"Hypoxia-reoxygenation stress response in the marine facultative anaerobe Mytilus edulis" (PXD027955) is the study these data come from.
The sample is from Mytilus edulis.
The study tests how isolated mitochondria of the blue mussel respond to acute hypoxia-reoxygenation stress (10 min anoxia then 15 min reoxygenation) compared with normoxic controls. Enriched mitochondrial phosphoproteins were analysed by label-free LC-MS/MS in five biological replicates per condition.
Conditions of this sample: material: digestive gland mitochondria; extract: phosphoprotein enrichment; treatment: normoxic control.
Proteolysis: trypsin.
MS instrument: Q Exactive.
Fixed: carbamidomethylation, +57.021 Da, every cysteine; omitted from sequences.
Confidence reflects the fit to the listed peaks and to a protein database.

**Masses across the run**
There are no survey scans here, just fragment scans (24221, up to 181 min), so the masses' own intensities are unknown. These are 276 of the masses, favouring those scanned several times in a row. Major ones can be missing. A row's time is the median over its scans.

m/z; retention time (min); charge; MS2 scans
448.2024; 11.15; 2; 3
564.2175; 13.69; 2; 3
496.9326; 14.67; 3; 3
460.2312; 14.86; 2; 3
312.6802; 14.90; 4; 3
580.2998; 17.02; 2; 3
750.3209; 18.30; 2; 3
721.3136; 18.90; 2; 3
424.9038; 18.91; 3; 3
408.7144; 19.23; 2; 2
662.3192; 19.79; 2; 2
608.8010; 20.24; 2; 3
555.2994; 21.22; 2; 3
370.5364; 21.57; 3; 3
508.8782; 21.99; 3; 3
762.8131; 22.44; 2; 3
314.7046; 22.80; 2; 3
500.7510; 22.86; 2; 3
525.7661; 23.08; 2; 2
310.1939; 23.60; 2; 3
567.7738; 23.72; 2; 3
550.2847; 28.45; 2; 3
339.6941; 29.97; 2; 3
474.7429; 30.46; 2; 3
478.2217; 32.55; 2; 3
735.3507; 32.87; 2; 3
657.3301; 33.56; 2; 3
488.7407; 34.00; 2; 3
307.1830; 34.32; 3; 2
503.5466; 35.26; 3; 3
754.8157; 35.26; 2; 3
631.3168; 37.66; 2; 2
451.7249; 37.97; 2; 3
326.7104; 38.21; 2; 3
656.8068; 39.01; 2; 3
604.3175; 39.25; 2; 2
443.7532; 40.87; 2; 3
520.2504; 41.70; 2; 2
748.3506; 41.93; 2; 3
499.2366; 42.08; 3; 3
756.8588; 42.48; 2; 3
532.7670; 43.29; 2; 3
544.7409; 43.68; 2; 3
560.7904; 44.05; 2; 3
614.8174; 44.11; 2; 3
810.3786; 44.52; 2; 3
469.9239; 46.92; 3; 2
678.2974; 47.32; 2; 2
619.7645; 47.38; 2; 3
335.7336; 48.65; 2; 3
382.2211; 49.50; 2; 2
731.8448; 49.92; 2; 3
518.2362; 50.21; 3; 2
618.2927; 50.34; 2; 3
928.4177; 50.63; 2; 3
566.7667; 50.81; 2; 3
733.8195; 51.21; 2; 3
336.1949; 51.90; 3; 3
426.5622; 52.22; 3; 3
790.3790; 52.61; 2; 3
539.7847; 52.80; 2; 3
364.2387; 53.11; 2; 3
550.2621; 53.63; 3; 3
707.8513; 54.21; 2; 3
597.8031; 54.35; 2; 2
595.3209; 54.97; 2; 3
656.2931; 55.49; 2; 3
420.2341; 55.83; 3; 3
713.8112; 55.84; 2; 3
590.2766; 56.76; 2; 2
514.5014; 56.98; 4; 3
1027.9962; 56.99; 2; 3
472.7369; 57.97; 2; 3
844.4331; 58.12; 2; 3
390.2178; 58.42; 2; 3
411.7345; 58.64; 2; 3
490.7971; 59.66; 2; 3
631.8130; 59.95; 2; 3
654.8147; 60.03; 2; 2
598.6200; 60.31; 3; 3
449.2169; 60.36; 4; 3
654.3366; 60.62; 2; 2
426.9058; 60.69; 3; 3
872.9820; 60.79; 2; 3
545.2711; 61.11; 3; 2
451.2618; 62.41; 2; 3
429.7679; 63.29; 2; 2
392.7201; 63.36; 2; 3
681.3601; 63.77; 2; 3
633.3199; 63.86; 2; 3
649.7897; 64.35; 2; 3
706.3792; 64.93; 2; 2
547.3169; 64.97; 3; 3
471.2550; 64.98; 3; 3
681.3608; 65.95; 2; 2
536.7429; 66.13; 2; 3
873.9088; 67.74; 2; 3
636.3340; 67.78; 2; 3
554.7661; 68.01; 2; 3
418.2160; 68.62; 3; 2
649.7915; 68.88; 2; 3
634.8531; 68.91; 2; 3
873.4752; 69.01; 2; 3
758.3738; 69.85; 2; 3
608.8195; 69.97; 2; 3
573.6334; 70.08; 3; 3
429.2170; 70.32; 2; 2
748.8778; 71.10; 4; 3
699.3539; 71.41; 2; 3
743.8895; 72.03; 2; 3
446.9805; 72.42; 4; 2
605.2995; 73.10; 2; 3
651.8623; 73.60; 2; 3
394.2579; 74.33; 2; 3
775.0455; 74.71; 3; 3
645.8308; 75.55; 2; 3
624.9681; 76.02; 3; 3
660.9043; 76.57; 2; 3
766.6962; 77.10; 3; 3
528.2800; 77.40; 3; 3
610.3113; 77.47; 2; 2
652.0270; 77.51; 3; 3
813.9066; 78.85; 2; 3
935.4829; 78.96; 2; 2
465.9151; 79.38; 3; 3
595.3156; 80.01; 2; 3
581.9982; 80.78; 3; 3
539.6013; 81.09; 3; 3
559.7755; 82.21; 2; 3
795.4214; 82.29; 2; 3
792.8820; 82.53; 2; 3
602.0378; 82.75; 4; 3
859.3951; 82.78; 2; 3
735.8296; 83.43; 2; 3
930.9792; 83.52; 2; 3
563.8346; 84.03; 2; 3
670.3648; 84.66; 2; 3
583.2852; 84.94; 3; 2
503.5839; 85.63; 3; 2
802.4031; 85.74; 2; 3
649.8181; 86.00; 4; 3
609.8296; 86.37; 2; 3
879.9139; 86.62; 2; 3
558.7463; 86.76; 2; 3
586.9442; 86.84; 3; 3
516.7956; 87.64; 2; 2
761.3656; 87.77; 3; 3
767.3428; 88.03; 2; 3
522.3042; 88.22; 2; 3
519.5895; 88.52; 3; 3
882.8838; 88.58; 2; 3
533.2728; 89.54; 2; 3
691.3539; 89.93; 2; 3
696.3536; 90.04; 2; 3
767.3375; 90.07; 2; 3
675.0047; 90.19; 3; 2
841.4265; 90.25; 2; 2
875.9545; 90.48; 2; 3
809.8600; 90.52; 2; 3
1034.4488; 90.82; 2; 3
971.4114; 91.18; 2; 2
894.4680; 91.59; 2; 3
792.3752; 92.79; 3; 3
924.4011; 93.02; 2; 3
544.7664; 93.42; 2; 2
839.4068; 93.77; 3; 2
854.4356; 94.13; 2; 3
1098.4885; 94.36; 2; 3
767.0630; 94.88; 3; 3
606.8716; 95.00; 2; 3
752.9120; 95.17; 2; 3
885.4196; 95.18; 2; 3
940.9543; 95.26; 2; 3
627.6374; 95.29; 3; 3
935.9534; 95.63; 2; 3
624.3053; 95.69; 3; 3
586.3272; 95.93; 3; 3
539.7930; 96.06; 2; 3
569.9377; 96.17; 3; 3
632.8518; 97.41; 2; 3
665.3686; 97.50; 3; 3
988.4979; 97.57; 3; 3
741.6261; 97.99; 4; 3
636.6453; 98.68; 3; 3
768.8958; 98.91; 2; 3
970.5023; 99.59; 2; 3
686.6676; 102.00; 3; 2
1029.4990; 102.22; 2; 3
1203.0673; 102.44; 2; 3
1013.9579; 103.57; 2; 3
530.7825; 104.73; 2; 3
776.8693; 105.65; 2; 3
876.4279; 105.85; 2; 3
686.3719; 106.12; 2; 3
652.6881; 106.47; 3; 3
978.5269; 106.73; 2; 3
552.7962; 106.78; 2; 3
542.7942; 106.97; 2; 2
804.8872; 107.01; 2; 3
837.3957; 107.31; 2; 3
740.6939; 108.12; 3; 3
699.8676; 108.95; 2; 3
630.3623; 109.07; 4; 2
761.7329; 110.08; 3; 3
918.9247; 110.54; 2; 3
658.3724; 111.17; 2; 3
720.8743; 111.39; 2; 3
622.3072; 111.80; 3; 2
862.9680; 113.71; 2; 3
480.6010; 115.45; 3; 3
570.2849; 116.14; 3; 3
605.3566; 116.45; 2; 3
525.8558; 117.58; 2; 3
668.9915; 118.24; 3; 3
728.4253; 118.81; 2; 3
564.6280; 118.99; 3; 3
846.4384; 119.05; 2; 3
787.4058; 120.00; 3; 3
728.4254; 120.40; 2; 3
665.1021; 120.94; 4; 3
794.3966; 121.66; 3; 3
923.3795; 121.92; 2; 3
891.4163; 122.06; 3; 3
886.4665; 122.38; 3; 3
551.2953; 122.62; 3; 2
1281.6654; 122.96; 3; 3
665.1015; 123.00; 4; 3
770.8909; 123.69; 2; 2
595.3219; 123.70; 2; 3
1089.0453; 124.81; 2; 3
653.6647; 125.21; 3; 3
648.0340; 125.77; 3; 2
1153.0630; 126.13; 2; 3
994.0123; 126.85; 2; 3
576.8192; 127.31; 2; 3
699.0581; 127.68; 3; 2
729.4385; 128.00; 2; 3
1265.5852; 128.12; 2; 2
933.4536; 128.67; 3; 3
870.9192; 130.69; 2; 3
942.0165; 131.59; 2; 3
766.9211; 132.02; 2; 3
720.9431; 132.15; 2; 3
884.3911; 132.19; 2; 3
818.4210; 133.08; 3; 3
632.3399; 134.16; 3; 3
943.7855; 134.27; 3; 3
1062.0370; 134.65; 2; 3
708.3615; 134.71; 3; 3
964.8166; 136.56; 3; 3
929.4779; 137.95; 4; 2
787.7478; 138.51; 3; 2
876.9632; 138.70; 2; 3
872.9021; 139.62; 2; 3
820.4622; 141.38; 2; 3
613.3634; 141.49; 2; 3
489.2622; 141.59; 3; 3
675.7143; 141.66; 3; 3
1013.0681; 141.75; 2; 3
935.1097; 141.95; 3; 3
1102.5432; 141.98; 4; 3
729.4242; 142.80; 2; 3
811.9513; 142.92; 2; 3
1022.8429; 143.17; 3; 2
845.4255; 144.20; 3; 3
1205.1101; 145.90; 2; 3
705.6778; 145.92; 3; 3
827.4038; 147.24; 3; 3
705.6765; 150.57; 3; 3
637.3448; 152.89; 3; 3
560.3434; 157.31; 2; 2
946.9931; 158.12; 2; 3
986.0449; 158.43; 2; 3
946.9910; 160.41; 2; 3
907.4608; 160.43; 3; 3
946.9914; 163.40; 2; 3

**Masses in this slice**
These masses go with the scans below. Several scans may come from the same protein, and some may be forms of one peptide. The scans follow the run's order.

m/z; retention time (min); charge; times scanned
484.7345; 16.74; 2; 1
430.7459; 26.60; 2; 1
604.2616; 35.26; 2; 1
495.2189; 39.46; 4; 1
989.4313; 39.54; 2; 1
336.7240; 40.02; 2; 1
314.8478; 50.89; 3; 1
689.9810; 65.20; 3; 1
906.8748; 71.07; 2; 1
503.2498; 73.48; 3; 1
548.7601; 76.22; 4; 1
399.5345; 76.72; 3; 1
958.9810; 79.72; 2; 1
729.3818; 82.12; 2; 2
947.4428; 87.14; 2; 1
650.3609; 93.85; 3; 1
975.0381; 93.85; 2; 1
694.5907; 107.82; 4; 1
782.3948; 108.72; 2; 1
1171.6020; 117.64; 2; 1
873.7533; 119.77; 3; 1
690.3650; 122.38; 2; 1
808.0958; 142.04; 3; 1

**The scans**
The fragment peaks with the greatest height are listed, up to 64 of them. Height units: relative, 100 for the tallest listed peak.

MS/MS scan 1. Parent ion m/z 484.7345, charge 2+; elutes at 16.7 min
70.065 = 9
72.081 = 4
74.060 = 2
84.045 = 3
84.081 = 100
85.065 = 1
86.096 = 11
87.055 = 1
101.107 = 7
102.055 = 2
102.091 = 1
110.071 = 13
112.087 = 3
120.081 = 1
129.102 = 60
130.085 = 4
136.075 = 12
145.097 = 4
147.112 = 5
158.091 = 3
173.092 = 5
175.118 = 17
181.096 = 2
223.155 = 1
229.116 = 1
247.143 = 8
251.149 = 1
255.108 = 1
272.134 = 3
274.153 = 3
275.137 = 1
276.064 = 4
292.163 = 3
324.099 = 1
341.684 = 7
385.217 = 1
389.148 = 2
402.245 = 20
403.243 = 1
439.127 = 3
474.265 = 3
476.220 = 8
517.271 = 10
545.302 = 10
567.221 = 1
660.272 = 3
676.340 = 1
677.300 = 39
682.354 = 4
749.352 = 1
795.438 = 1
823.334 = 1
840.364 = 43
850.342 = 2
First choice: KYCDLNR - secure
From: Large ribosomal subunit protein uL13 (RpL13A, Q3HNK3)
Identified fragments: 84.08 = imm. K-NH3 | 86.10 = imm. L/I | 87.06 = imm. N | 101.11 = a(1)+ | 112.09 = imm. R-NH3 | 136.08 = imm. Y | 158.09 = y(1)-NH3+ | 175.12 = y(1)+ | 229.12 = internal-DL | 272.13 = y(2)-NH3+ | 274.15 = b(2)-H2O+ | 275.14 = b(2)-NH3+ | 276.06 = internal-CD | 292.16 = b(2)+ | 324.10 = internal-YC | 385.22 = y(3)-NH3+ | 389.15 = internal-CDL | 402.25 = y(3)+ | 439.13 = internal-YCD | 476.22 = precursor-NH3++ | 517.27 = y(4)+ | 567.22 = b(4)+ | 660.27 = y(5)-NH3+ | 677.30 = y(5)+ | 823.33 = y(6)-NH3+ | 840.36 = y(6)+

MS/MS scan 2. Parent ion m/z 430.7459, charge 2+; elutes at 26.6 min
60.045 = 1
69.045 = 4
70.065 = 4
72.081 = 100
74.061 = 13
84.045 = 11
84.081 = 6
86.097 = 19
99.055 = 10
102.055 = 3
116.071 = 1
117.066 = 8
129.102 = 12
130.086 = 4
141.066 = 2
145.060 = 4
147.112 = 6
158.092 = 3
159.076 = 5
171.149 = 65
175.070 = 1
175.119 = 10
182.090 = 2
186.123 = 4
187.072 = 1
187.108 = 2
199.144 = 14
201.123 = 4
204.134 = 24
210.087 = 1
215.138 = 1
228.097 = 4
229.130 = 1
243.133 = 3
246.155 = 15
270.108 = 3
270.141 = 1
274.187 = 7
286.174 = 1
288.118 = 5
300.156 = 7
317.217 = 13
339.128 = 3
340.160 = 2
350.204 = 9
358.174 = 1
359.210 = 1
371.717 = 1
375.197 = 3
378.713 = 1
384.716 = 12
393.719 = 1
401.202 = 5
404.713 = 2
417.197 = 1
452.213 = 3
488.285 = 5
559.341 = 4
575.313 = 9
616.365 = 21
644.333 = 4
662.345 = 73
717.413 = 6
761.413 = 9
First choice: VVSSLEAR - secure
From: Large ribosomal subunit protein uL13 (RpL13A, Q3HNK3)
Identified fragments: 60.05 = imm. S | 72.08 = imm. V | 84.05 = imm. E-H2O | 86.10 = imm. L/I | 102.06 = imm. E | 158.09 = y(1)-NH3+ | 171.15 = a(2)+ | 175.07 = internal-SS | 175.12 = y(1)+ | 187.11 = internal-VS | 199.14 = b(2)+ | 201.12 = internal-SL | 215.14 = internal-LE-CO | 229.13 = y(2)-NH3+ | 243.13 = internal-LE | 246.16 = y(2)+ | 286.17 = b(3)+ | 358.17 = y(3)-NH3+ | 375.20 = y(3)+ | 401.20 = internal-SLEA | 417.20 = internal-SSLE | 488.29 = y(4)+ | 575.31 = y(5)+ | 644.33 = y(6)-H2O+ | 662.35 = y(6)+ | 761.41 = y(7)+

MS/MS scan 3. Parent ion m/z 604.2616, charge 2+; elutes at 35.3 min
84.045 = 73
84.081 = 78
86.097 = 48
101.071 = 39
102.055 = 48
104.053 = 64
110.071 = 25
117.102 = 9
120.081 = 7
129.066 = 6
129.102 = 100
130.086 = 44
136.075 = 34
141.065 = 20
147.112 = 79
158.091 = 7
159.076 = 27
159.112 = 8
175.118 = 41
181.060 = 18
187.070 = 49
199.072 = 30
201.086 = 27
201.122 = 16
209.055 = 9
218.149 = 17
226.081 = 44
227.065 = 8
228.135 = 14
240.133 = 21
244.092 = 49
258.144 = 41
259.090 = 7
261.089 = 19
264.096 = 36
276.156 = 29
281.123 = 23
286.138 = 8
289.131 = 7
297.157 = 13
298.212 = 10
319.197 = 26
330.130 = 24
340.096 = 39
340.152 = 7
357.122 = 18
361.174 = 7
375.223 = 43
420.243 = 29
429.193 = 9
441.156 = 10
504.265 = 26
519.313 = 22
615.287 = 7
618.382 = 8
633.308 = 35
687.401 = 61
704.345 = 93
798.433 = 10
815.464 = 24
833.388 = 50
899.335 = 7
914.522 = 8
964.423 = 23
First choice: ENMEAEEVEK - secure
From: Microtubule-associated protein futsch,Electromotor neuron-associated protein 2 (MEDL_48354, A0A8S3TQ29)
Identified fragments: 84.05 = imm. E-H2O | 84.08 = imm. K-NH3 | 102.06 = a(1)+ | 104.05 = imm. M | 129.10 = y(1)-H2O+ | 130.09 = y(1)-NH3+ | 147.11 = y(1)+ | 226.08 = b(2)-H2O+ | 227.07 = b(2)-NH3+ | 244.09 = b(2)+ | 258.14 = y(2)-H2O+ | 276.16 = y(2)+ | 330.13 = internal-EAE | 357.12 = b(3)-H2O+ | 375.22 = y(3)+ | 504.27 = y(4)+ | 633.31 = y(5)+ | 704.35 = y(6)+ | 833.39 = y(7)+ | 964.42 = y(8)+

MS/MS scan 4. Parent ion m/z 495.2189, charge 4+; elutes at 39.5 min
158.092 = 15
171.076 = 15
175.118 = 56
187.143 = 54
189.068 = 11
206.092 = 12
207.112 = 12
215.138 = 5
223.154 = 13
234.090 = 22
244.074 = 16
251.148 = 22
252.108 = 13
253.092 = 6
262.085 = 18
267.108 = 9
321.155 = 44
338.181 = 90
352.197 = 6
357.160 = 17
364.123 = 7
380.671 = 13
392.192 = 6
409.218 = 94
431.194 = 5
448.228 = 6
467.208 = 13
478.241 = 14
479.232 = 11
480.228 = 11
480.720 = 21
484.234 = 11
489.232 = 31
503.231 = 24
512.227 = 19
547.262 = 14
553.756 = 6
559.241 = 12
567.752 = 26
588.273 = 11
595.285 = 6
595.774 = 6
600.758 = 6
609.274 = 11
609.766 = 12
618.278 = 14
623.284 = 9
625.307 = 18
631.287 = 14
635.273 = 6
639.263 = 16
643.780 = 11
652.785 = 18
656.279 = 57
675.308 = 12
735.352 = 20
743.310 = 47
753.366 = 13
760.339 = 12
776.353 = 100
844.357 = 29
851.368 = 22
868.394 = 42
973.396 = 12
First choice: CTIHLQDHETSCSAYR - secure
From: Microtubule-associated protein futsch,Electromotor neuron-associated protein 2 (MEDL_48354, A0A8S3TQ29)
Identified fragments: 158.09 = y(1)-NH3+ | 175.12 = y(1)+ | 187.14 = internal-TI-CO | 215.14 = internal-TI | 223.15 = internal-IH-CO | 234.09 = a(2)+ | 244.07 = b(2)-H2O+ | 251.15 = internal-IH | 253.09 = internal-DH | 262.09 = b(2)+ | 267.11 = internal-HE | 321.16 = y(2)-NH3+ | 338.18 = y(2)+ | 352.20 = internal-TIH | 357.16 = b(3)-H2O+ | 392.19 = y(3)-NH3+ | 409.22 = y(3)+ | 478.24 = y(4)-H2O+ | 484.23 = a(4)+ | 503.23 = b(8)++ | 512.23 = b(4)+ | 559.24 = b(9)-NH3++ | 567.75 = b(9)++ | 609.27 = b(10)-H2O++ | 609.77 = b(10)-NH3++ | 618.28 = b(10)++ | 625.31 = b(5)+ | 652.79 = b(11)-H2O++ | 656.28 = y(5)+ | 735.35 = b(6)-H2O+ | 743.31 = y(6)+ | 753.37 = b(6)+ | 844.36 = y(7)+ | 851.37 = b(7)-NH3+ | 868.39 = b(7)+ | 973.40 = y(8)+

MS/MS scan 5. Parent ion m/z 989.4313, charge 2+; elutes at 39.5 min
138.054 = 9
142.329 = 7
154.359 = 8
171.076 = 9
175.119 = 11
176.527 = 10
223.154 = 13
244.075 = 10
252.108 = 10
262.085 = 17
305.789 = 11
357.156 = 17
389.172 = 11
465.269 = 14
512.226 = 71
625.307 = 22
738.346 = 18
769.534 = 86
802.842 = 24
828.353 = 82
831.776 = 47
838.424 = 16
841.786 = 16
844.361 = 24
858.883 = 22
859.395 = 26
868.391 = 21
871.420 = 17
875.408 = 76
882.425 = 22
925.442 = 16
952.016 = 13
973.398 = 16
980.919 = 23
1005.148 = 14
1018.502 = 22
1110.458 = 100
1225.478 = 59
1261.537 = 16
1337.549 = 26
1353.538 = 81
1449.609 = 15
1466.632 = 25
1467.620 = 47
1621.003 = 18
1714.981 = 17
The same neutral mass as scan 4, in a different charge state and at about the same time. Recurring here: that scan's b(2)+, b(4)+, b(5)+, b(7)+, y(1)+, y(7)+ and y(8)+.
First choice: CTIHLQDHETSCSAYR - secure
From: Microtubule-associated protein futsch,Electromotor neuron-associated protein 2 (MEDL_48354, A0A8S3TQ29)
Identified fragments: 175.12 = y(1)+ | 244.08 = b(2)-H2O+ | 262.09 = b(2)+ | 357.16 = b(3)-H2O+ | 512.23 = b(4)+ | 625.31 = b(5)+ | 844.36 = y(7)+ | 858.88 = y(14)++ | 868.39 = b(7)+ | 973.40 = y(8)+ | 980.92 = precursor-NH3++ | 1110.46 = y(9)+ | 1225.48 = y(10)+ | 1353.54 = y(11)+ | 1449.61 = y(12)-NH3+ | 1466.63 = y(12)+

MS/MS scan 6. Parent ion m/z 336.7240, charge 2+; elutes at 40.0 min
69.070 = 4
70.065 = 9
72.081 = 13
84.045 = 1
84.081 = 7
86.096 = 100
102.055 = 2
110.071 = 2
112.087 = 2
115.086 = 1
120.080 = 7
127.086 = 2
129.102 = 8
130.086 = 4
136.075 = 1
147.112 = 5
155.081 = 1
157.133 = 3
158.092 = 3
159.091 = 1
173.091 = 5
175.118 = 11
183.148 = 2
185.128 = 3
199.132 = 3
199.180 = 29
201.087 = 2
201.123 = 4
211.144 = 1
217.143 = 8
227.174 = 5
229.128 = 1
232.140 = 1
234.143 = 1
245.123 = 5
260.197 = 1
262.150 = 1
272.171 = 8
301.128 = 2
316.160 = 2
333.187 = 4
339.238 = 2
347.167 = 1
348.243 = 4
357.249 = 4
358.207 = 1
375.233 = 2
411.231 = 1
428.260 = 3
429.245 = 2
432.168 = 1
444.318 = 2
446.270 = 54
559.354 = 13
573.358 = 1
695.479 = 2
First choice: no reliable match

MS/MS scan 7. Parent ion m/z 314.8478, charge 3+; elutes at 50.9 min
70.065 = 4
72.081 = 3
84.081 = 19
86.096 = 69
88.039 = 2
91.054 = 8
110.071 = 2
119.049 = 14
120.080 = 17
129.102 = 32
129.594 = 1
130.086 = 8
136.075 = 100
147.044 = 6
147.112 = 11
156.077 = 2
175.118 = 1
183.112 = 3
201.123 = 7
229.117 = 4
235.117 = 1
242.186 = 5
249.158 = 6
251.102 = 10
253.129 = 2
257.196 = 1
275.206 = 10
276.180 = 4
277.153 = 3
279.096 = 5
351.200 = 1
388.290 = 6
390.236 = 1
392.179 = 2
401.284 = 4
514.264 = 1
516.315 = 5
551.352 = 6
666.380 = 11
First choice: YLDYLKK - secure
From: Large ribosomal subunit protein uL13 (RpL13A, Q3HNK3)
Identified fragments: 84.08 = imm. K-NH3 | 86.10 = imm. L/I | 88.04 = imm. D | 129.10 = y(1)-H2O+ | 129.59 = y(2)-NH3++ | 130.09 = y(1)-NH3+ | 136.08 = imm. Y | 147.11 = y(1)+ | 201.12 = internal-LD-CO | 229.12 = internal-LD | 242.19 = internal-LK | 249.16 = a(2)+ | 251.10 = internal-DY-CO | 257.20 = y(2)-H2O+ | 275.21 = y(2)+ | 276.18 = y(4)++ | 277.15 = b(2)+ | 279.10 = internal-DY | 388.29 = y(3)+ | 390.24 = y(6)++ | 392.18 = b(3)+ | 551.35 = y(4)+ | 666.38 = y(5)+

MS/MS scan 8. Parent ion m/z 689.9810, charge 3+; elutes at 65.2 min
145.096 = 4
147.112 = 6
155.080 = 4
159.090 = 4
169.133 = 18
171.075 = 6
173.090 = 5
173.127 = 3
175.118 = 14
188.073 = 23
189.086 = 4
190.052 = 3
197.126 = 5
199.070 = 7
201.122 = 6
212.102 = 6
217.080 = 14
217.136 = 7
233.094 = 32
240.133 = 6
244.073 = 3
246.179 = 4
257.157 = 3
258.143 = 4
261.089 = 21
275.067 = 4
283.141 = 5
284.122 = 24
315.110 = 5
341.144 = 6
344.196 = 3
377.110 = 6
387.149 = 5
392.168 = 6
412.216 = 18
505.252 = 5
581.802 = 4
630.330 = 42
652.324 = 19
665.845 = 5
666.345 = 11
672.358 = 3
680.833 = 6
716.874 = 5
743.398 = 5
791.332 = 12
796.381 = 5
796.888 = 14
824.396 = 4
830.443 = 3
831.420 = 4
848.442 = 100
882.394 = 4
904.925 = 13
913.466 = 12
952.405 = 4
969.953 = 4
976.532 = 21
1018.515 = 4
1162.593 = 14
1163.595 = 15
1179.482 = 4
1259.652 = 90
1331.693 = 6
First choice: unknown

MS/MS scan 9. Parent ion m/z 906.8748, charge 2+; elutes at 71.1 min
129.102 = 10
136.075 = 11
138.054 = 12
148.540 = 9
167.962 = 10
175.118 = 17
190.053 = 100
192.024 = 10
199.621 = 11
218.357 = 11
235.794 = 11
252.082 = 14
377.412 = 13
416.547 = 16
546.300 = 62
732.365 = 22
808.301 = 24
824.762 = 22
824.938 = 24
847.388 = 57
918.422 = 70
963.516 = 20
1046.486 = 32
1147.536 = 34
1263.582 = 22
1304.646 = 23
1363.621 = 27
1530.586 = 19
First choice: [Acetyl]-M[Oxidation]METDTQADADGSNLR - probable; or [Acetyl]-MM[Oxidation]ETDTQADADGSNLR - outside chance
From: Microtubule-associated protein futsch,Electromotor neuron-associated protein 2 (MEDL_48354, A0A8S3TQ29)
Identified fragments (first sequence): 175.12 = y(1)+ | 190.05 = b(1)+ | 546.30 = y(5)+ | 732.37 = y(7)+ | 847.39 = y(8)+ | 918.42 = y(9)+ | 1046.49 = y(10)+ | 1147.54 = y(11)+ | 1363.62 = y(13)+

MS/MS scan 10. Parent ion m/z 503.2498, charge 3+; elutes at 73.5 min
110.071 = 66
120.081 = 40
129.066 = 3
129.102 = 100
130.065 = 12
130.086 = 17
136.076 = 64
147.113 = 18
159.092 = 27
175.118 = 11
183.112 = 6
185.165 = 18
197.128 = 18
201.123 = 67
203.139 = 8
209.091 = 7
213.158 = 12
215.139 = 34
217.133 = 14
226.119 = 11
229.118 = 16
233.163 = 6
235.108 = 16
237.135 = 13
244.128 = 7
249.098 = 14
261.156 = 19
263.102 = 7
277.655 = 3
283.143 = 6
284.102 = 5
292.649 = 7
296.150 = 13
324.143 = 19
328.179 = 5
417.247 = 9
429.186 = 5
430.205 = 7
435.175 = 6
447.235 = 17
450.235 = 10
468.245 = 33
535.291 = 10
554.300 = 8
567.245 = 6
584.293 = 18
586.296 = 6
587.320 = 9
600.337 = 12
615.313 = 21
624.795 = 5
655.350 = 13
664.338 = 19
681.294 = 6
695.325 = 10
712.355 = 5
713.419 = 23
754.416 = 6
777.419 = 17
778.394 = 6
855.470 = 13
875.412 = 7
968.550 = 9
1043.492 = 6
First choice: ELKDFYQHWNK - secure
From: Microtubule-associated protein futsch,Electromotor neuron-associated protein 2 (MEDL_48354, A0A8S3TQ29)
Identified fragments: 110.07 = imm. H | 120.08 = imm. F | 129.10 = y(1)-H2O+ | 130.09 = y(1)-NH3+ | 136.08 = imm. Y | 147.11 = y(1)+ | 159.09 = imm. W | 215.14 = a(2)+ | 235.11 = internal-DF-CO | 244.13 = y(2)-NH3+ | 261.16 = y(2)+ | 263.10 = internal-DF | 292.65 = y(4)++ | 296.15 = internal-HW-CO | 324.14 = internal-HW | 429.19 = internal-YQH | 430.21 = y(3)-NH3+ | 447.24 = y(3)+ | 468.25 = b(4)-H2O+ | 584.29 = y(4)+ | 615.31 = b(5)-H2O+ | 624.80 = y(9)-NH3++ | 695.33 = y(5)-NH3+ | 712.36 = y(5)+ | 875.41 = y(6)+ | 1043.49 = b(8)-H2O+

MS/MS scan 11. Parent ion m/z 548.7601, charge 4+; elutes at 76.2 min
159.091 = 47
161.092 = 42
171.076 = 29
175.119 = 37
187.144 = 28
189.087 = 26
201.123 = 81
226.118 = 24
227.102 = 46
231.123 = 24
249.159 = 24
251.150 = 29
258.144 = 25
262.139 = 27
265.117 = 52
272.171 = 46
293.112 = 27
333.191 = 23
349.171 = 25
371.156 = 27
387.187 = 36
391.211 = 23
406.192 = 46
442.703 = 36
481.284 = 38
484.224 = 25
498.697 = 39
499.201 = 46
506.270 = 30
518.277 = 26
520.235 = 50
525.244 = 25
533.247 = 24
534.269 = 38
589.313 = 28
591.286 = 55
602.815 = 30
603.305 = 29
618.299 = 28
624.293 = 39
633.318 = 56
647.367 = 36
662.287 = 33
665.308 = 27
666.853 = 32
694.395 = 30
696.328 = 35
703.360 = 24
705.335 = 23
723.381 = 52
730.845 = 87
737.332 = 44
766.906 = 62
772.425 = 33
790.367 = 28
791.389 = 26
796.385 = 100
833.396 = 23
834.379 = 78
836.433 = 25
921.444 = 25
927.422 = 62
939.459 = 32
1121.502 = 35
First choice: STEYIHPEIGHMYLNGSDK as its M+1 isotope - secure
From: Microtubule-associated protein futsch,Electromotor neuron-associated protein 2 (MEDL_48354, A0A8S3TQ29)
Identified fragments: 161.09 = a(2)+ | 171.08 = b(2)-H2O+ | 189.09 = b(2)+ | 262.14 = y(2)+ | 349.17 = y(3)+ | 406.19 = y(4)+ | 520.24 = y(5)+ | 533.25 = y(14)+++ | 534.27 = internal-PEIGH | 633.32 = y(6)+ | 665.31 = internal-PEIGHM | 730.85 = y(13)++ | 790.37 = y(14)-H2O++ | 796.39 = y(7)+ | 927.42 = y(8)+ | 1121.50 = y(10)+

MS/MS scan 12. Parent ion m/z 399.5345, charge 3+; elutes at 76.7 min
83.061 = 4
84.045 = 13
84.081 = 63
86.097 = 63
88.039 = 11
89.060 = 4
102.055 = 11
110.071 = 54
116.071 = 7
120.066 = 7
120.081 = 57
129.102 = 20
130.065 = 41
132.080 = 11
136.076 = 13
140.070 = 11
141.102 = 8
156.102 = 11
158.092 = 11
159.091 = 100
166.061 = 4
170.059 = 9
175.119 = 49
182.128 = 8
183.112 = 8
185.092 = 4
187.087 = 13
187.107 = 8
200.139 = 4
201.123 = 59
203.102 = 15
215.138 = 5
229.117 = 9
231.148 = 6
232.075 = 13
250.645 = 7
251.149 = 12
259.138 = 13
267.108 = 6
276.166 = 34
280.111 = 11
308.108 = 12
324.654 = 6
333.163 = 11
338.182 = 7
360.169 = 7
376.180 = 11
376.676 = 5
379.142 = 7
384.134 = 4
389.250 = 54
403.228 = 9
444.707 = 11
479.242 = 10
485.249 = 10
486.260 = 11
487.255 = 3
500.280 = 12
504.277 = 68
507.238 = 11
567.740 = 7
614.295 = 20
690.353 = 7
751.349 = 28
First choice: KACFWDLTR - secure
From: Microtubule-associated protein futsch,Electromotor neuron-associated protein 2 (MEDL_48354, A0A8S3TQ29)
Identified fragments: 84.08 = imm. K-NH3 | 86.10 = imm. L/I | 88.04 = imm. D | 120.08 = imm. F | 158.09 = y(1)-NH3+ | 159.09 = imm. W | 175.12 = y(1)+ | 182.13 = b(2)-H2O+ | 183.11 = b(2)-NH3+ | 200.14 = b(2)+ | 201.12 = internal-DL-CO | 215.14 = internal-LT | 229.12 = internal-DL | 232.08 = internal-AC | 259.14 = y(2)-NH3+ | 276.17 = y(2)+ | 280.11 = internal-CF-CO | 308.11 = internal-CF | 360.17 = b(3)+ | 379.14 = internal-ACF | 389.25 = y(3)+ | 479.24 = a(4)+ | 487.26 = y(4)-NH3+ | 504.28 = y(4)+ | 507.24 = b(4)+ | 690.35 = y(5)+

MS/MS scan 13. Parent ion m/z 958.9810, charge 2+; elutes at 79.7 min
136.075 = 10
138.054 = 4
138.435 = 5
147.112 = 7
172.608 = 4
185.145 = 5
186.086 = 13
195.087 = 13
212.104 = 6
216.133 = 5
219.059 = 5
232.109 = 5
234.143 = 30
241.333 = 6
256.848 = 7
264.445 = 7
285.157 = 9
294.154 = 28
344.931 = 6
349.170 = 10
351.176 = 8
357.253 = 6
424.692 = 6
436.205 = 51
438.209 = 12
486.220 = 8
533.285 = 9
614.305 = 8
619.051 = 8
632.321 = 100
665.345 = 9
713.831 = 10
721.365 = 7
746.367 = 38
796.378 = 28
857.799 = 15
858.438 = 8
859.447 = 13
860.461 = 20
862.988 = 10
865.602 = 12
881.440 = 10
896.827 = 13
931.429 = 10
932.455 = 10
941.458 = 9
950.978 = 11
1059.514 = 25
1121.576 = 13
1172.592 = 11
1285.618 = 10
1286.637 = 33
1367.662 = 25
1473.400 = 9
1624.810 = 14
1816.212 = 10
First choice: VGHGSLNMYVLNPVSDSK - secure
From: Microtubule-associated protein futsch,Electromotor neuron-associated protein 2 (MEDL_48354, A0A8S3TQ29)
Identified fragments: 136.08 = imm. Y | 147.11 = y(1)+ | 195.09 = internal-GH | 212.10 = internal-NP | 216.13 = y(2)-H2O+ | 234.14 = y(2)+ | 294.15 = b(3)+ | 349.17 = y(3)+ | 351.18 = b(4)+ | 436.21 = y(4)+ | 438.21 = b(5)+ | 486.22 = internal-PVSDS | 533.29 = b(6)-H2O+ | 614.31 = y(6)-H2O+ | 632.32 = y(6)+ | 746.37 = y(7)+ | 796.38 = b(8)+ | 859.45 = y(8)+ | 1121.58 = y(10)+ | 1285.62 = b(12)+

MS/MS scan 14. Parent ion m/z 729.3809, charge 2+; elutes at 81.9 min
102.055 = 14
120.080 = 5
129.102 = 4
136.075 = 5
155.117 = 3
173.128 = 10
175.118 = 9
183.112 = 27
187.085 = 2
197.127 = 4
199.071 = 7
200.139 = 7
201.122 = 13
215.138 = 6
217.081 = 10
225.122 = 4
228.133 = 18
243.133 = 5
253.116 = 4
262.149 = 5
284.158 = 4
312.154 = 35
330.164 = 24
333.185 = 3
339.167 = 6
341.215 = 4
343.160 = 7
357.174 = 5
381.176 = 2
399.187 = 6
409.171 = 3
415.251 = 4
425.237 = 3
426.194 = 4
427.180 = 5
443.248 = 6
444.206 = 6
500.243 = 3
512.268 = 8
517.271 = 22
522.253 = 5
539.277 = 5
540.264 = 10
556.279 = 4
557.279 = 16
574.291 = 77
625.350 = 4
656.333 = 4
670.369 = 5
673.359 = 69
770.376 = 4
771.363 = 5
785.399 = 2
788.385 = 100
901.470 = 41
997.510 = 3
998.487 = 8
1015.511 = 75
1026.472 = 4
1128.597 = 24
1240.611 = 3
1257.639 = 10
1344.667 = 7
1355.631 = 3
First choice: LSELNIDVGPSASR - secure
From: Microtubule-associated protein futsch,Electromotor neuron-associated protein 2 (MEDL_48354, A0A8S3TQ29)
Identified fragments: 102.06 = imm. E | 173.13 = a(2)+ | 175.12 = y(1)+ | 183.11 = b(2)-H2O+ | 199.07 = internal-SE-H2O | 200.14 = internal-LN-CO | 201.12 = b(2)+ | 215.14 = internal-EL-CO | 217.08 = internal-SE | 225.12 = internal-EL-H2O | 228.13 = internal-LN | 243.13 = internal-EL | 262.15 = y(2)+ | 312.15 = b(3)-H2O+ | 330.16 = b(3)+ | 333.19 = y(3)+ | 339.17 = internal-ELN-H2O | 341.22 = internal-LNI | 343.16 = internal-NID | 357.17 = internal-ELN | 415.25 = a(4)+ | 425.24 = b(4)-H2O+ | 443.25 = b(4)+ | 444.21 = internal-SELN | 500.24 = y(5)-NH3+ | 517.27 = y(5)+ | 539.28 = b(5)-H2O+ | 540.26 = b(5)-NH3+ | 556.28 = y(6)-H2O+ | 574.29 = y(6)+ | 656.33 = y(7)-NH3+ | 670.37 = b(6)+ | 673.36 = y(7)+ | 770.38 = y(8)-H2O+ | 771.36 = y(8)-NH3+ | 785.40 = b(7)+ | 788.39 = y(8)+ | 901.47 = y(9)+ | 997.51 = y(10)-H2O+ | 998.49 = y(10)-NH3+ | 1015.51 = y(10)+ | 1128.60 = y(11)+ | 1240.61 = y(12)-NH3+ | 1257.64 = y(12)+ | 1344.67 = y(13)+

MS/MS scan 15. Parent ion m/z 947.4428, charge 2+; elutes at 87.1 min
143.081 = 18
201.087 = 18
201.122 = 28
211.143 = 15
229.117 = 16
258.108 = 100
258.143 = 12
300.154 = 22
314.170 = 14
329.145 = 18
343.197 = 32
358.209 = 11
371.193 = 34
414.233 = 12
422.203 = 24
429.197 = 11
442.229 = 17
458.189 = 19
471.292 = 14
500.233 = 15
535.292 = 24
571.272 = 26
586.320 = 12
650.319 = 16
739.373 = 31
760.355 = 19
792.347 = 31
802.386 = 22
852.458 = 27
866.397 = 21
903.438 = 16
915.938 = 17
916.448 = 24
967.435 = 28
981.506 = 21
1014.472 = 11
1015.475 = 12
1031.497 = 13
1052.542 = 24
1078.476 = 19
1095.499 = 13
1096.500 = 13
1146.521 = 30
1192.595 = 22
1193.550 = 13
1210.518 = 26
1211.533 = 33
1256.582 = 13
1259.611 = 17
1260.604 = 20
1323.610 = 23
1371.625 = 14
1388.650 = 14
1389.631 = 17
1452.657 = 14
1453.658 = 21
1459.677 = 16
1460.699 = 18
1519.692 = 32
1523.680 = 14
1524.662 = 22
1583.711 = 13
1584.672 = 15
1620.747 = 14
First choice: AADIAELDQTSEDLM[Oxidation]QK - secure
From: Microtubule-associated protein futsch,Electromotor neuron-associated protein 2 (MEDL_48354, A0A8S3TQ29)
Identified fragments: 143.08 = b(2)+ | 258.11 = b(3)+ | 258.14 = y(2)-NH3+ | 300.15 = internal-ADI | 314.17 = internal-IAE | 343.20 = a(4)+ | 358.21 = y(3)-CH4SO+ | 371.19 = b(4)+ | 414.23 = a(5)+ | 422.20 = y(3)+ | 429.20 = internal-DIAE | 442.23 = b(5)+ | 471.29 = y(4)-CH4SO+ | 535.29 = y(4)+ | 571.27 = b(6)+ | 586.32 = y(5)-CH4SO+ | 650.32 = y(5)+ | 866.40 = y(7)+ | 903.44 = y(8)-CH4SO+ | 967.44 = y(8)+ | 1031.50 = y(9)-CH4SO+ | 1078.48 = y(9)-NH3+ | 1095.50 = y(9)+ | 1096.50 = y(9)+ isotope | 1146.52 = y(10)-CH4SO+ | 1210.52 = y(10)+ | 1259.61 = y(11)-CH4SO+ | 1260.60 = y(11)-CH4SO+ isotope | 1323.61 = y(11)+ | 1388.65 = y(12)-CH4SO+ | 1452.66 = y(12)+ | 1453.66 = y(12)+ isotope | 1523.68 = y(13)+

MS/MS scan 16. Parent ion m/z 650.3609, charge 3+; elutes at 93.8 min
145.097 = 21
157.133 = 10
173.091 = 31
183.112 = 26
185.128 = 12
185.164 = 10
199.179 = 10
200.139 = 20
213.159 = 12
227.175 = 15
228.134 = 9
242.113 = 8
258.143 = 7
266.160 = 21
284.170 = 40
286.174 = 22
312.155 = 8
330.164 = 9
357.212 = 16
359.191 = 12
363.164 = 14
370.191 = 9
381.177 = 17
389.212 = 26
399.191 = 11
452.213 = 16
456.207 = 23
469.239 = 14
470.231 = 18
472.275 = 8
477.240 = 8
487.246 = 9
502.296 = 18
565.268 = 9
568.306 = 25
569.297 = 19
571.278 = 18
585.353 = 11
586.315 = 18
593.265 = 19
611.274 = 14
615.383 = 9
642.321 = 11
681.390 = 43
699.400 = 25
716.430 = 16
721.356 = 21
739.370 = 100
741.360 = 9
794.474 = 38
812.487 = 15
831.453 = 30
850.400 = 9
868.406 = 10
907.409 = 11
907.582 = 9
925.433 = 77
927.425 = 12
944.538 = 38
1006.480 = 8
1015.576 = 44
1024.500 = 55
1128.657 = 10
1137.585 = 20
First choice: QVSTAVLLIVGEPATADHK - secure
From: Microtubule-associated protein futsch,Electromotor neuron-associated protein 2 (MEDL_48354, A0A8S3TQ29)
Identified fragments: 185.16 = internal-VL-CO | 199.18 = internal-LL-CO | 200.14 = a(2)+ | 213.16 = internal-VL | 227.18 = internal-LL | 228.13 = b(2)+ | 266.16 = y(2)-H2O+ | 284.17 = y(2)+ | 359.19 = internal-VSTA | 370.19 = y(7)++ | 399.19 = y(3)+ | 456.21 = internal-PATAD | 469.24 = b(5)-H2O+ | 470.23 = y(4)+ | 487.25 = b(5)+ | 568.31 = b(6)-H2O+ | 569.30 = y(11)++ | 571.28 = y(5)+ | 586.32 = b(6)+ | 593.27 = internal-PATADH | 642.32 = y(6)+ | 681.39 = b(7)-H2O+ | 699.40 = b(7)+ | 721.36 = y(7)-H2O+ | 739.37 = y(7)+ | 794.47 = b(8)-H2O+ | 812.49 = b(8)+ | 850.40 = y(8)-H2O+ | 868.41 = y(8)+ | 907.41 = y(9)-H2O+ | 925.43 = y(9)+ | 1006.48 = y(10)-H2O+ | 1024.50 = y(10)+ | 1137.59 = y(11)+
Further peaks fit a co-eluting peptide: TAIAIDTIINQK, 2+, precursor 650.88. Ions: 173.09 = b(2)+ | 286.17 = b(3)+ | 357.21 = b(4)+ | 389.21 = y(3)+ | 502.30 = y(4)+ | 615.38 = y(5)+ | 716.43 = y(6)+ | 831.45 = y(7)+ | 944.54 = y(8)+ | 1015.58 = y(9)+ | 1128.66 = y(10)+

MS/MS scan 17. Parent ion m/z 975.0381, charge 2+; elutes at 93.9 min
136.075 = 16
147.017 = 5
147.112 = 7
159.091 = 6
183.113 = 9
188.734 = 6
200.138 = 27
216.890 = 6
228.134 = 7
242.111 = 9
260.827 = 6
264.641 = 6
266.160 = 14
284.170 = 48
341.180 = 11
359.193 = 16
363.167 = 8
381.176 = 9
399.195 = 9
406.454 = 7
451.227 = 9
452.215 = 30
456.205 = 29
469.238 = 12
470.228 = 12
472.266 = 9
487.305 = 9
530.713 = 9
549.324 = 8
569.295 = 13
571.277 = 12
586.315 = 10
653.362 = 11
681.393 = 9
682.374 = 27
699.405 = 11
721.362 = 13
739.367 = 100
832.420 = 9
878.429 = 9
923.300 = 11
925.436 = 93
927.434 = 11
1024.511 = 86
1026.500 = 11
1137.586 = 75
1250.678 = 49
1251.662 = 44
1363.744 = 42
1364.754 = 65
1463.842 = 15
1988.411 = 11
Same neutral mass as scan 16, at another charge and at about the same time. Shared peaks include that scan's y(3)+, y(4)+, y(5)+, y(7)+, y(9)+, y(10)+, y(11)+ and y(11)++.
First choice: QVSTAVLLIVGEPATADHK - secure
From: Microtubule-associated protein futsch,Electromotor neuron-associated protein 2 (MEDL_48354, A0A8S3TQ29)
Identified fragments: 147.11 = y(1)+ | 200.14 = a(2)+ | 228.13 = b(2)+ | 266.16 = y(2)-H2O+ | 284.17 = y(2)+ | 341.18 = internal-PATA | 399.20 = y(3)+ | 452.22 = y(4)-H2O+ | 456.21 = internal-PATAD | 469.24 = b(5)-H2O+ | 470.23 = y(4)+ | 569.30 = y(11)++ | 571.28 = y(5)+ | 586.32 = b(6)+ | 681.39 = b(7)-H2O+ | 682.37 = y(13)++ | 699.41 = b(7)+ | 721.36 = y(7)-H2O+ | 739.37 = y(7)+ | 925.44 = y(9)+ | 1024.51 = y(10)+ | 1137.59 = y(11)+ | 1250.68 = y(12)+ | 1363.74 = y(13)+ | 1364.75 = y(13)+ isotope

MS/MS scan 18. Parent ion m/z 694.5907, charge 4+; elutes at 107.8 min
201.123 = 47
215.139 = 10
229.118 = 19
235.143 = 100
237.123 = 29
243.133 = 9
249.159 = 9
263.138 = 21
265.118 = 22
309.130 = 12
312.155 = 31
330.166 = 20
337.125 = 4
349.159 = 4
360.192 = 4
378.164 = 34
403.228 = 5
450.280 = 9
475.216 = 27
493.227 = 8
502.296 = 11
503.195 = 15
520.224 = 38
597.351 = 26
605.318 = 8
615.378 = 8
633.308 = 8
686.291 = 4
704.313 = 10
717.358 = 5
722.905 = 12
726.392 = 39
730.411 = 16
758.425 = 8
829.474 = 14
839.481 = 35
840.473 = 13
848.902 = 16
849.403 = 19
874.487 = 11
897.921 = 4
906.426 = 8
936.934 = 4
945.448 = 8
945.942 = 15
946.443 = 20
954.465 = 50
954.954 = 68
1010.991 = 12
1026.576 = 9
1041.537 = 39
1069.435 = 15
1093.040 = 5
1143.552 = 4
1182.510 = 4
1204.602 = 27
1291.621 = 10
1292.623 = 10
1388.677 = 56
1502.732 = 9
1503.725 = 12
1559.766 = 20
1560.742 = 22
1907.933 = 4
First choice: YVDLTYIPNHGNPSYSDIEFFKR - secure
From: Microtubule-associated protein futsch,Electromotor neuron-associated protein 2 (MEDL_48354, A0A8S3TQ29)
Identified fragments: 201.12 = internal-DL-CO | 215.14 = internal-LT | 229.12 = internal-DL | 235.14 = a(2)+ | 237.12 = internal-TY-CO | 243.13 = internal-IE | 263.14 = b(2)+ | 265.12 = internal-TY | 309.13 = internal-NHG | 312.16 = internal-DLT-H2O | 330.17 = internal-DLT | 349.16 = internal-PNH | 378.16 = b(3)+ | 450.28 = y(3)+ | 493.23 = internal-DLTY | 520.22 = internal-PNHGN | 597.35 = y(4)+ | 726.39 = y(5)+ | 839.48 = y(6)+ | 848.90 = y(14)++ | 849.40 = y(14)++ isotope | 945.45 = y(16)-H2O++ | 945.94 = y(16)-NH3++ | 946.44 = y(16)-NH3++ isotope | 954.47 = y(16)++ | 1010.99 = y(17)++ | 1041.54 = y(8)+ | 1204.60 = y(9)+ | 1291.62 = y(10)+ | 1292.62 = b(22)-NH3++ | 1388.68 = y(11)+ | 1502.73 = y(12)+ | 1503.73 = y(12)+ isotope | 1559.77 = y(13)+ | 1907.93 = y(16)+

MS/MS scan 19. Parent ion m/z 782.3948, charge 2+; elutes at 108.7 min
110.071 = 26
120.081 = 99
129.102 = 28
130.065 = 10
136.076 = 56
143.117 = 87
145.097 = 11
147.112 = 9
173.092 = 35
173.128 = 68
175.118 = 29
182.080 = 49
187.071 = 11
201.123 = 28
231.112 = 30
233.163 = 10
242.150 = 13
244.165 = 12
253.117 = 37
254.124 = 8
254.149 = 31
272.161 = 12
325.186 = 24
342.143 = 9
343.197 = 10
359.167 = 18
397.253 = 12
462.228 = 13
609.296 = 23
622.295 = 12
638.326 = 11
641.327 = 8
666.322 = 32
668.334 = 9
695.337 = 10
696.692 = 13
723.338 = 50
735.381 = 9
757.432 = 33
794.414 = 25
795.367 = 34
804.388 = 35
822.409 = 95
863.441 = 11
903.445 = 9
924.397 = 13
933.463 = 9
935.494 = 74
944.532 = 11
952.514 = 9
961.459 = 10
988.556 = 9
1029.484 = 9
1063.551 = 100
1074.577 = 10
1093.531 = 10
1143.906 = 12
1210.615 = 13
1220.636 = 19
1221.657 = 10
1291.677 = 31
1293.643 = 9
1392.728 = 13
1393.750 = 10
First choice: SLDNVHGVLQFTAY - secure
From: Microtubule-associated protein futsch,Electromotor neuron-associated protein 2 (MEDL_48354, A0A8S3TQ29)
Identified fragments: 110.07 = imm. H | 120.08 = imm. F | 136.08 = imm. Y | 145.10 = internal-TA-CO | 173.09 = internal-TA | 173.13 = a(2)+ | 182.08 = y(1)+ | 201.12 = b(2)+ | 242.15 = internal-LQ | 253.12 = y(2)+ | 638.33 = a(6)+ | 666.32 = b(6)+ | 723.34 = b(7)+ | 794.41 = a(8)+ | 822.41 = b(8)+ | 935.49 = b(9)+ | 1063.55 = b(10)+ | 1210.62 = b(11)+ | 1293.64 = b(12)-H2O+

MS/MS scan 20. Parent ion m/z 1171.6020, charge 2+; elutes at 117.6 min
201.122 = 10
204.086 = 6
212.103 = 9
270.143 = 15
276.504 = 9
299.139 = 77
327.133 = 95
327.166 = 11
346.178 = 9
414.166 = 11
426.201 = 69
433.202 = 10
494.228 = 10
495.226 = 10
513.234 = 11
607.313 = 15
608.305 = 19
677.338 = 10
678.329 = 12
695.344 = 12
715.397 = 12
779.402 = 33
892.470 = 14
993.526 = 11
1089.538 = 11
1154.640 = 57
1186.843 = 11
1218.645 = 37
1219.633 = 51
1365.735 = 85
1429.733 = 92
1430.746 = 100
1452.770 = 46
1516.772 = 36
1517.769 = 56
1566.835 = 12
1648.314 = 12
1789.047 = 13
First choice: YYVLSSLSPNPQTLTALM[Oxidation]EAK - secure
From: Microtubule-associated protein futsch,Electromotor neuron-associated protein 2 (MEDL_48354, A0A8S3TQ29)
Identified fragments: 201.12 = y(2)-NH3+ | 212.10 = internal-PN | 299.14 = a(2)+ | 327.13 = b(2)+ | 327.17 = internal-PQT | 426.20 = b(3)+ | 494.23 = y(4)+ | 607.31 = y(5)+ | 608.31 = b(5)-H2O+ | 695.34 = b(6)-H2O+ | 715.40 = y(7)-CH4SO+ | 779.40 = y(7)+ | 892.47 = y(8)+ | 993.53 = y(9)+ | 1154.64 = y(11)-CH4SO+ | 1218.65 = y(11)+ | 1365.74 = y(13)-CH4SO+ | 1429.73 = y(13)+ | 1430.75 = y(13)+ isotope | 1452.77 = y(14)-CH4SO+ | 1516.77 = y(14)+ | 1517.77 = y(14)+ isotope

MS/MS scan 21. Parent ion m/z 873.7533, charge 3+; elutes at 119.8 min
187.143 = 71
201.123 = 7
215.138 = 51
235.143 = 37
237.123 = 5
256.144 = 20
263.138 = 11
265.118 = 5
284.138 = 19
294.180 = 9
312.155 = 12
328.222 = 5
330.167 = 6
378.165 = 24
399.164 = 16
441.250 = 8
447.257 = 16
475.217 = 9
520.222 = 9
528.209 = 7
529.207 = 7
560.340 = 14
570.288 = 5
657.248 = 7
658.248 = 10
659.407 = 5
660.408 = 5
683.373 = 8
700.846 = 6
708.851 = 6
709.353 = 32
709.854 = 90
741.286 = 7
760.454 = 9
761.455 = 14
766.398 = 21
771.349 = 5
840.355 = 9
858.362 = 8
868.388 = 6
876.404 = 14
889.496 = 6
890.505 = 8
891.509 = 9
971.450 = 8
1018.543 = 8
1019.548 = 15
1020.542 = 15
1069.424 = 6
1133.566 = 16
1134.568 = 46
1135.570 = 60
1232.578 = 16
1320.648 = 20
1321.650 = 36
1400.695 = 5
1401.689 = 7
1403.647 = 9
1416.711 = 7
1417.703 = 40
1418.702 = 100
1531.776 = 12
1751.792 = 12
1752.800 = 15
Against scan 18, the neutral mass is about 156.10 Da lighter. The peaks in common include that scan's b(2)+ and b(3)+. Moved by the same mass: scan 18's y(3)+ to 294.18 (y(2)+ here), y(4)+ to 441.25 (y(3)+ here), y(5)+ to 570.29 (y(4)+ here), y(6)+ to 683.37 (y(5)+ here), y(11)+ to 1232.58 (y(10)+ here).
First choice: YVDLTYIPNHGNPSYSDIEFFK - probable
From: Microtubule-associated protein futsch,Electromotor neuron-associated protein 2 (MEDL_48354, A0A8S3TQ29)
Identified fragments: 235.14 = a(2)+ | 263.14 = b(2)+ | 294.18 = y(2)+ | 378.17 = b(3)+ | 441.25 = y(3)+ | 570.29 = y(4)+ | 683.37 = y(5)+ | 876.40 = y(15)++ | 1232.58 = y(10)+ | 1403.65 = y(12)+ | 1751.79 = y(15)+ | 1752.80 = y(15)+ isotope

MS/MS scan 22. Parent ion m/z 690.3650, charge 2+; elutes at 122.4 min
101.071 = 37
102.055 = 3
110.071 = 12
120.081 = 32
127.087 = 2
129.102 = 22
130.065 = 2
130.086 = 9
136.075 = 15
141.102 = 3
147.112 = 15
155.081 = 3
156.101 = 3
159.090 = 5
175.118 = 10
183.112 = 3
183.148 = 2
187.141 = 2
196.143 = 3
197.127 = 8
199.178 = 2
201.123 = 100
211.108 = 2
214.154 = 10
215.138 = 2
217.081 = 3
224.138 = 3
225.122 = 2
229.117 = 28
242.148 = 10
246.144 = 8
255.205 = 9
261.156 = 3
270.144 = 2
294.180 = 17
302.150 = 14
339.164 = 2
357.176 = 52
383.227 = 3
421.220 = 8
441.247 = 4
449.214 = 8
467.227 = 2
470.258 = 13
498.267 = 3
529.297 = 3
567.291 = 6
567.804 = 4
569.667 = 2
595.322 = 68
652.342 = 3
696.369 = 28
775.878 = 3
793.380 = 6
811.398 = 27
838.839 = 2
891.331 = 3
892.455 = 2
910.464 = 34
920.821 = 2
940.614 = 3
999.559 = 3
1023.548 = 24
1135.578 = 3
First choice: DIQLVDTPGFFK - secure
From: AIG1-type G domain-containing protein (MEDL_36146, A0A8S3SQ15)
Identified fragments: 101.07 = imm. Q | 120.08 = imm. F | 127.09 = internal-PG-CO | 129.10 = y(1)-H2O+ | 130.09 = y(1)-NH3+ | 147.11 = y(1)+ | 155.08 = internal-PG | 201.12 = a(2)+ | 211.11 = b(2)-H2O+ | 214.15 = internal-IQ-CO | 217.08 = internal-DT | 229.12 = b(2)+ | 242.15 = internal-IQ | 294.18 = y(2)+ | 302.15 = internal-PGF | 339.16 = b(3)-H2O+ | 357.18 = b(3)+ | 441.25 = y(3)+ | 449.21 = internal-PGFF | 470.26 = b(4)+ | 498.27 = y(4)+ | 595.32 = y(5)+ | 696.37 = y(6)+ | 793.38 = y(7)-H2O+ | 811.40 = y(7)+ | 892.46 = y(8)-H2O+ | 910.46 = y(8)+ | 1023.55 = y(9)+

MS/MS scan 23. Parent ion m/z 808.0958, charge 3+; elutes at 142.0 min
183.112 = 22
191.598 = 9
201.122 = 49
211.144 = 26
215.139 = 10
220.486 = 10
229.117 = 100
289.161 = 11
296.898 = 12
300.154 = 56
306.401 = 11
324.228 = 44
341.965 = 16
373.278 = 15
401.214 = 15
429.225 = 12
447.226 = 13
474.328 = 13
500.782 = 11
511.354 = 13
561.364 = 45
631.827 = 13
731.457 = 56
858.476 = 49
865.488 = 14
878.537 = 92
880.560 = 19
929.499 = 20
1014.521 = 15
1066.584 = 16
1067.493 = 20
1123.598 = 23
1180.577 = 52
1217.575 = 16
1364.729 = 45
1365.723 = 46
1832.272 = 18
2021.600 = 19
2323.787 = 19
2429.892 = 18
First choice: IDAFLM[Oxidation]THLGTDNVFGISTLLK - probable
From: Microtubule-associated protein futsch,Electromotor neuron-associated protein 2 (MEDL_48354, A0A8S3TQ29)
Identified fragments: 201.12 = a(2)+ | 215.14 = internal-TL | 229.12 = b(2)+ | 300.15 = b(3)+ | 373.28 = y(3)+ | 447.23 = b(4)+ | 474.33 = y(4)+ | 561.36 = y(5)+ | 731.46 = y(7)+ | 858.48 = y(16)++ | 878.54 = y(8)+ | 1364.73 = y(13)+ | 1365.72 = y(13)+ isotope

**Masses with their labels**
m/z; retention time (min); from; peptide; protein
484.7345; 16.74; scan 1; KYCDLNR; RpL13A
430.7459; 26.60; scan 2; VVSSLEAR; RpL13A
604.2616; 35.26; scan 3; ENMEAEEVEK; Microtubule-associated protein futsch,Electromotor neuron-associated protein 2 (A0A8S3TQ29)
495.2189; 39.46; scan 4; CTIHLQDHETSCSAYR; Microtubule-associated protein futsch,Electromotor neuron-associated protein 2 (A0A8S3TQ29)
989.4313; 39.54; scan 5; CTIHLQDHETSCSAYR; Microtubule-associated protein futsch,Electromotor neuron-associated protein 2 (A0A8S3TQ29)
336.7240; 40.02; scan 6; unknown; -
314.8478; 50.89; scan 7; YLDYLKK; RpL13A
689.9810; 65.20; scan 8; unknown; -
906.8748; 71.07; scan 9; [Acetyl]-M[Oxidation]METDTQADADGSNLR (site uncertain); Microtubule-associated protein futsch,Electromotor neuron-associated protein 2 (A0A8S3TQ29)
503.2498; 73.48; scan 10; ELKDFYQHWNK; Microtubule-associated protein futsch,Electromotor neuron-associated protein 2 (A0A8S3TQ29)
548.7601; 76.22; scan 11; STEYIHPEIGHMYLNGSDK as its M+1 isotope; Microtubule-associated protein futsch,Electromotor neuron-associated protein 2 (A0A8S3TQ29)
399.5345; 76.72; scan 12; KACFWDLTR; Microtubule-associated protein futsch,Electromotor neuron-associated protein 2 (A0A8S3TQ29)
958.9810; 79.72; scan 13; VGHGSLNMYVLNPVSDSK; Microtubule-associated protein futsch,Electromotor neuron-associated protein 2 (A0A8S3TQ29)
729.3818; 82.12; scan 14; LSELNIDVGPSASR; Microtubule-associated protein futsch,Electromotor neuron-associated protein 2 (A0A8S3TQ29)
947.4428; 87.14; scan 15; AADIAELDQTSEDLM[Oxidation]QK; Microtubule-associated protein futsch,Electromotor neuron-associated protein 2 (A0A8S3TQ29)
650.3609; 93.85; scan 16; QVSTAVLLIVGEPATADHK; Microtubule-associated protein futsch,Electromotor neuron-associated protein 2 (A0A8S3TQ29)
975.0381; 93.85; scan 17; QVSTAVLLIVGEPATADHK; Microtubule-associated protein futsch,Electromotor neuron-associated protein 2 (A0A8S3TQ29)
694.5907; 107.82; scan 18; YVDLTYIPNHGNPSYSDIEFFKR; Microtubule-associated protein futsch,Electromotor neuron-associated protein 2 (A0A8S3TQ29)
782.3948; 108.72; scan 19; SLDNVHGVLQFTAY; Microtubule-associated protein futsch,Electromotor neuron-associated protein 2 (A0A8S3TQ29)
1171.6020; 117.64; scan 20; YYVLSSLSPNPQTLTALM[Oxidation]EAK; Microtubule-associated protein futsch,Electromotor neuron-associated protein 2 (A0A8S3TQ29)
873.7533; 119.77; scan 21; YVDLTYIPNHGNPSYSDIEFFK; Microtubule-associated protein futsch,Electromotor neuron-associated protein 2 (A0A8S3TQ29)
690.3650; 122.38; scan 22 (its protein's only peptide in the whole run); DIQLVDTPGFFK; AIG1-type G domain-containing protein (A0A8S3SQ15) (rests on one peptide)
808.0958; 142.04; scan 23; IDAFLM[Oxidation]THLGTDNVFGISTLLK; Microtubule-associated protein futsch,Electromotor neuron-associated protein 2 (A0A8S3TQ29)

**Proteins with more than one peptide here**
- Scans 1, 2 and 7: 3 peptides of Large ribosomal subunit protein uL13 (RpL13A, Q3HNK3). These scans cover residues 55-61, 135-141 and 153-160 of its 203 residues.
- Scans 3, 4, 5, 9, 10, 11, 12, 13, 14, 15, 16, 17, 18, 19, 20, 21 and 23: 15 peptides of Microtubule-associated protein futsch,Electromotor neuron-associated protein 2 (MEDL_48354, A0A8S3TQ29). These scans cover residues 1-35, 197-210, 269-277, 282-303, 306-324, 384-412, 857-873, 1164-1173, 1302-1324, 1329-1349 and 1381-1410 of its 1413 residues.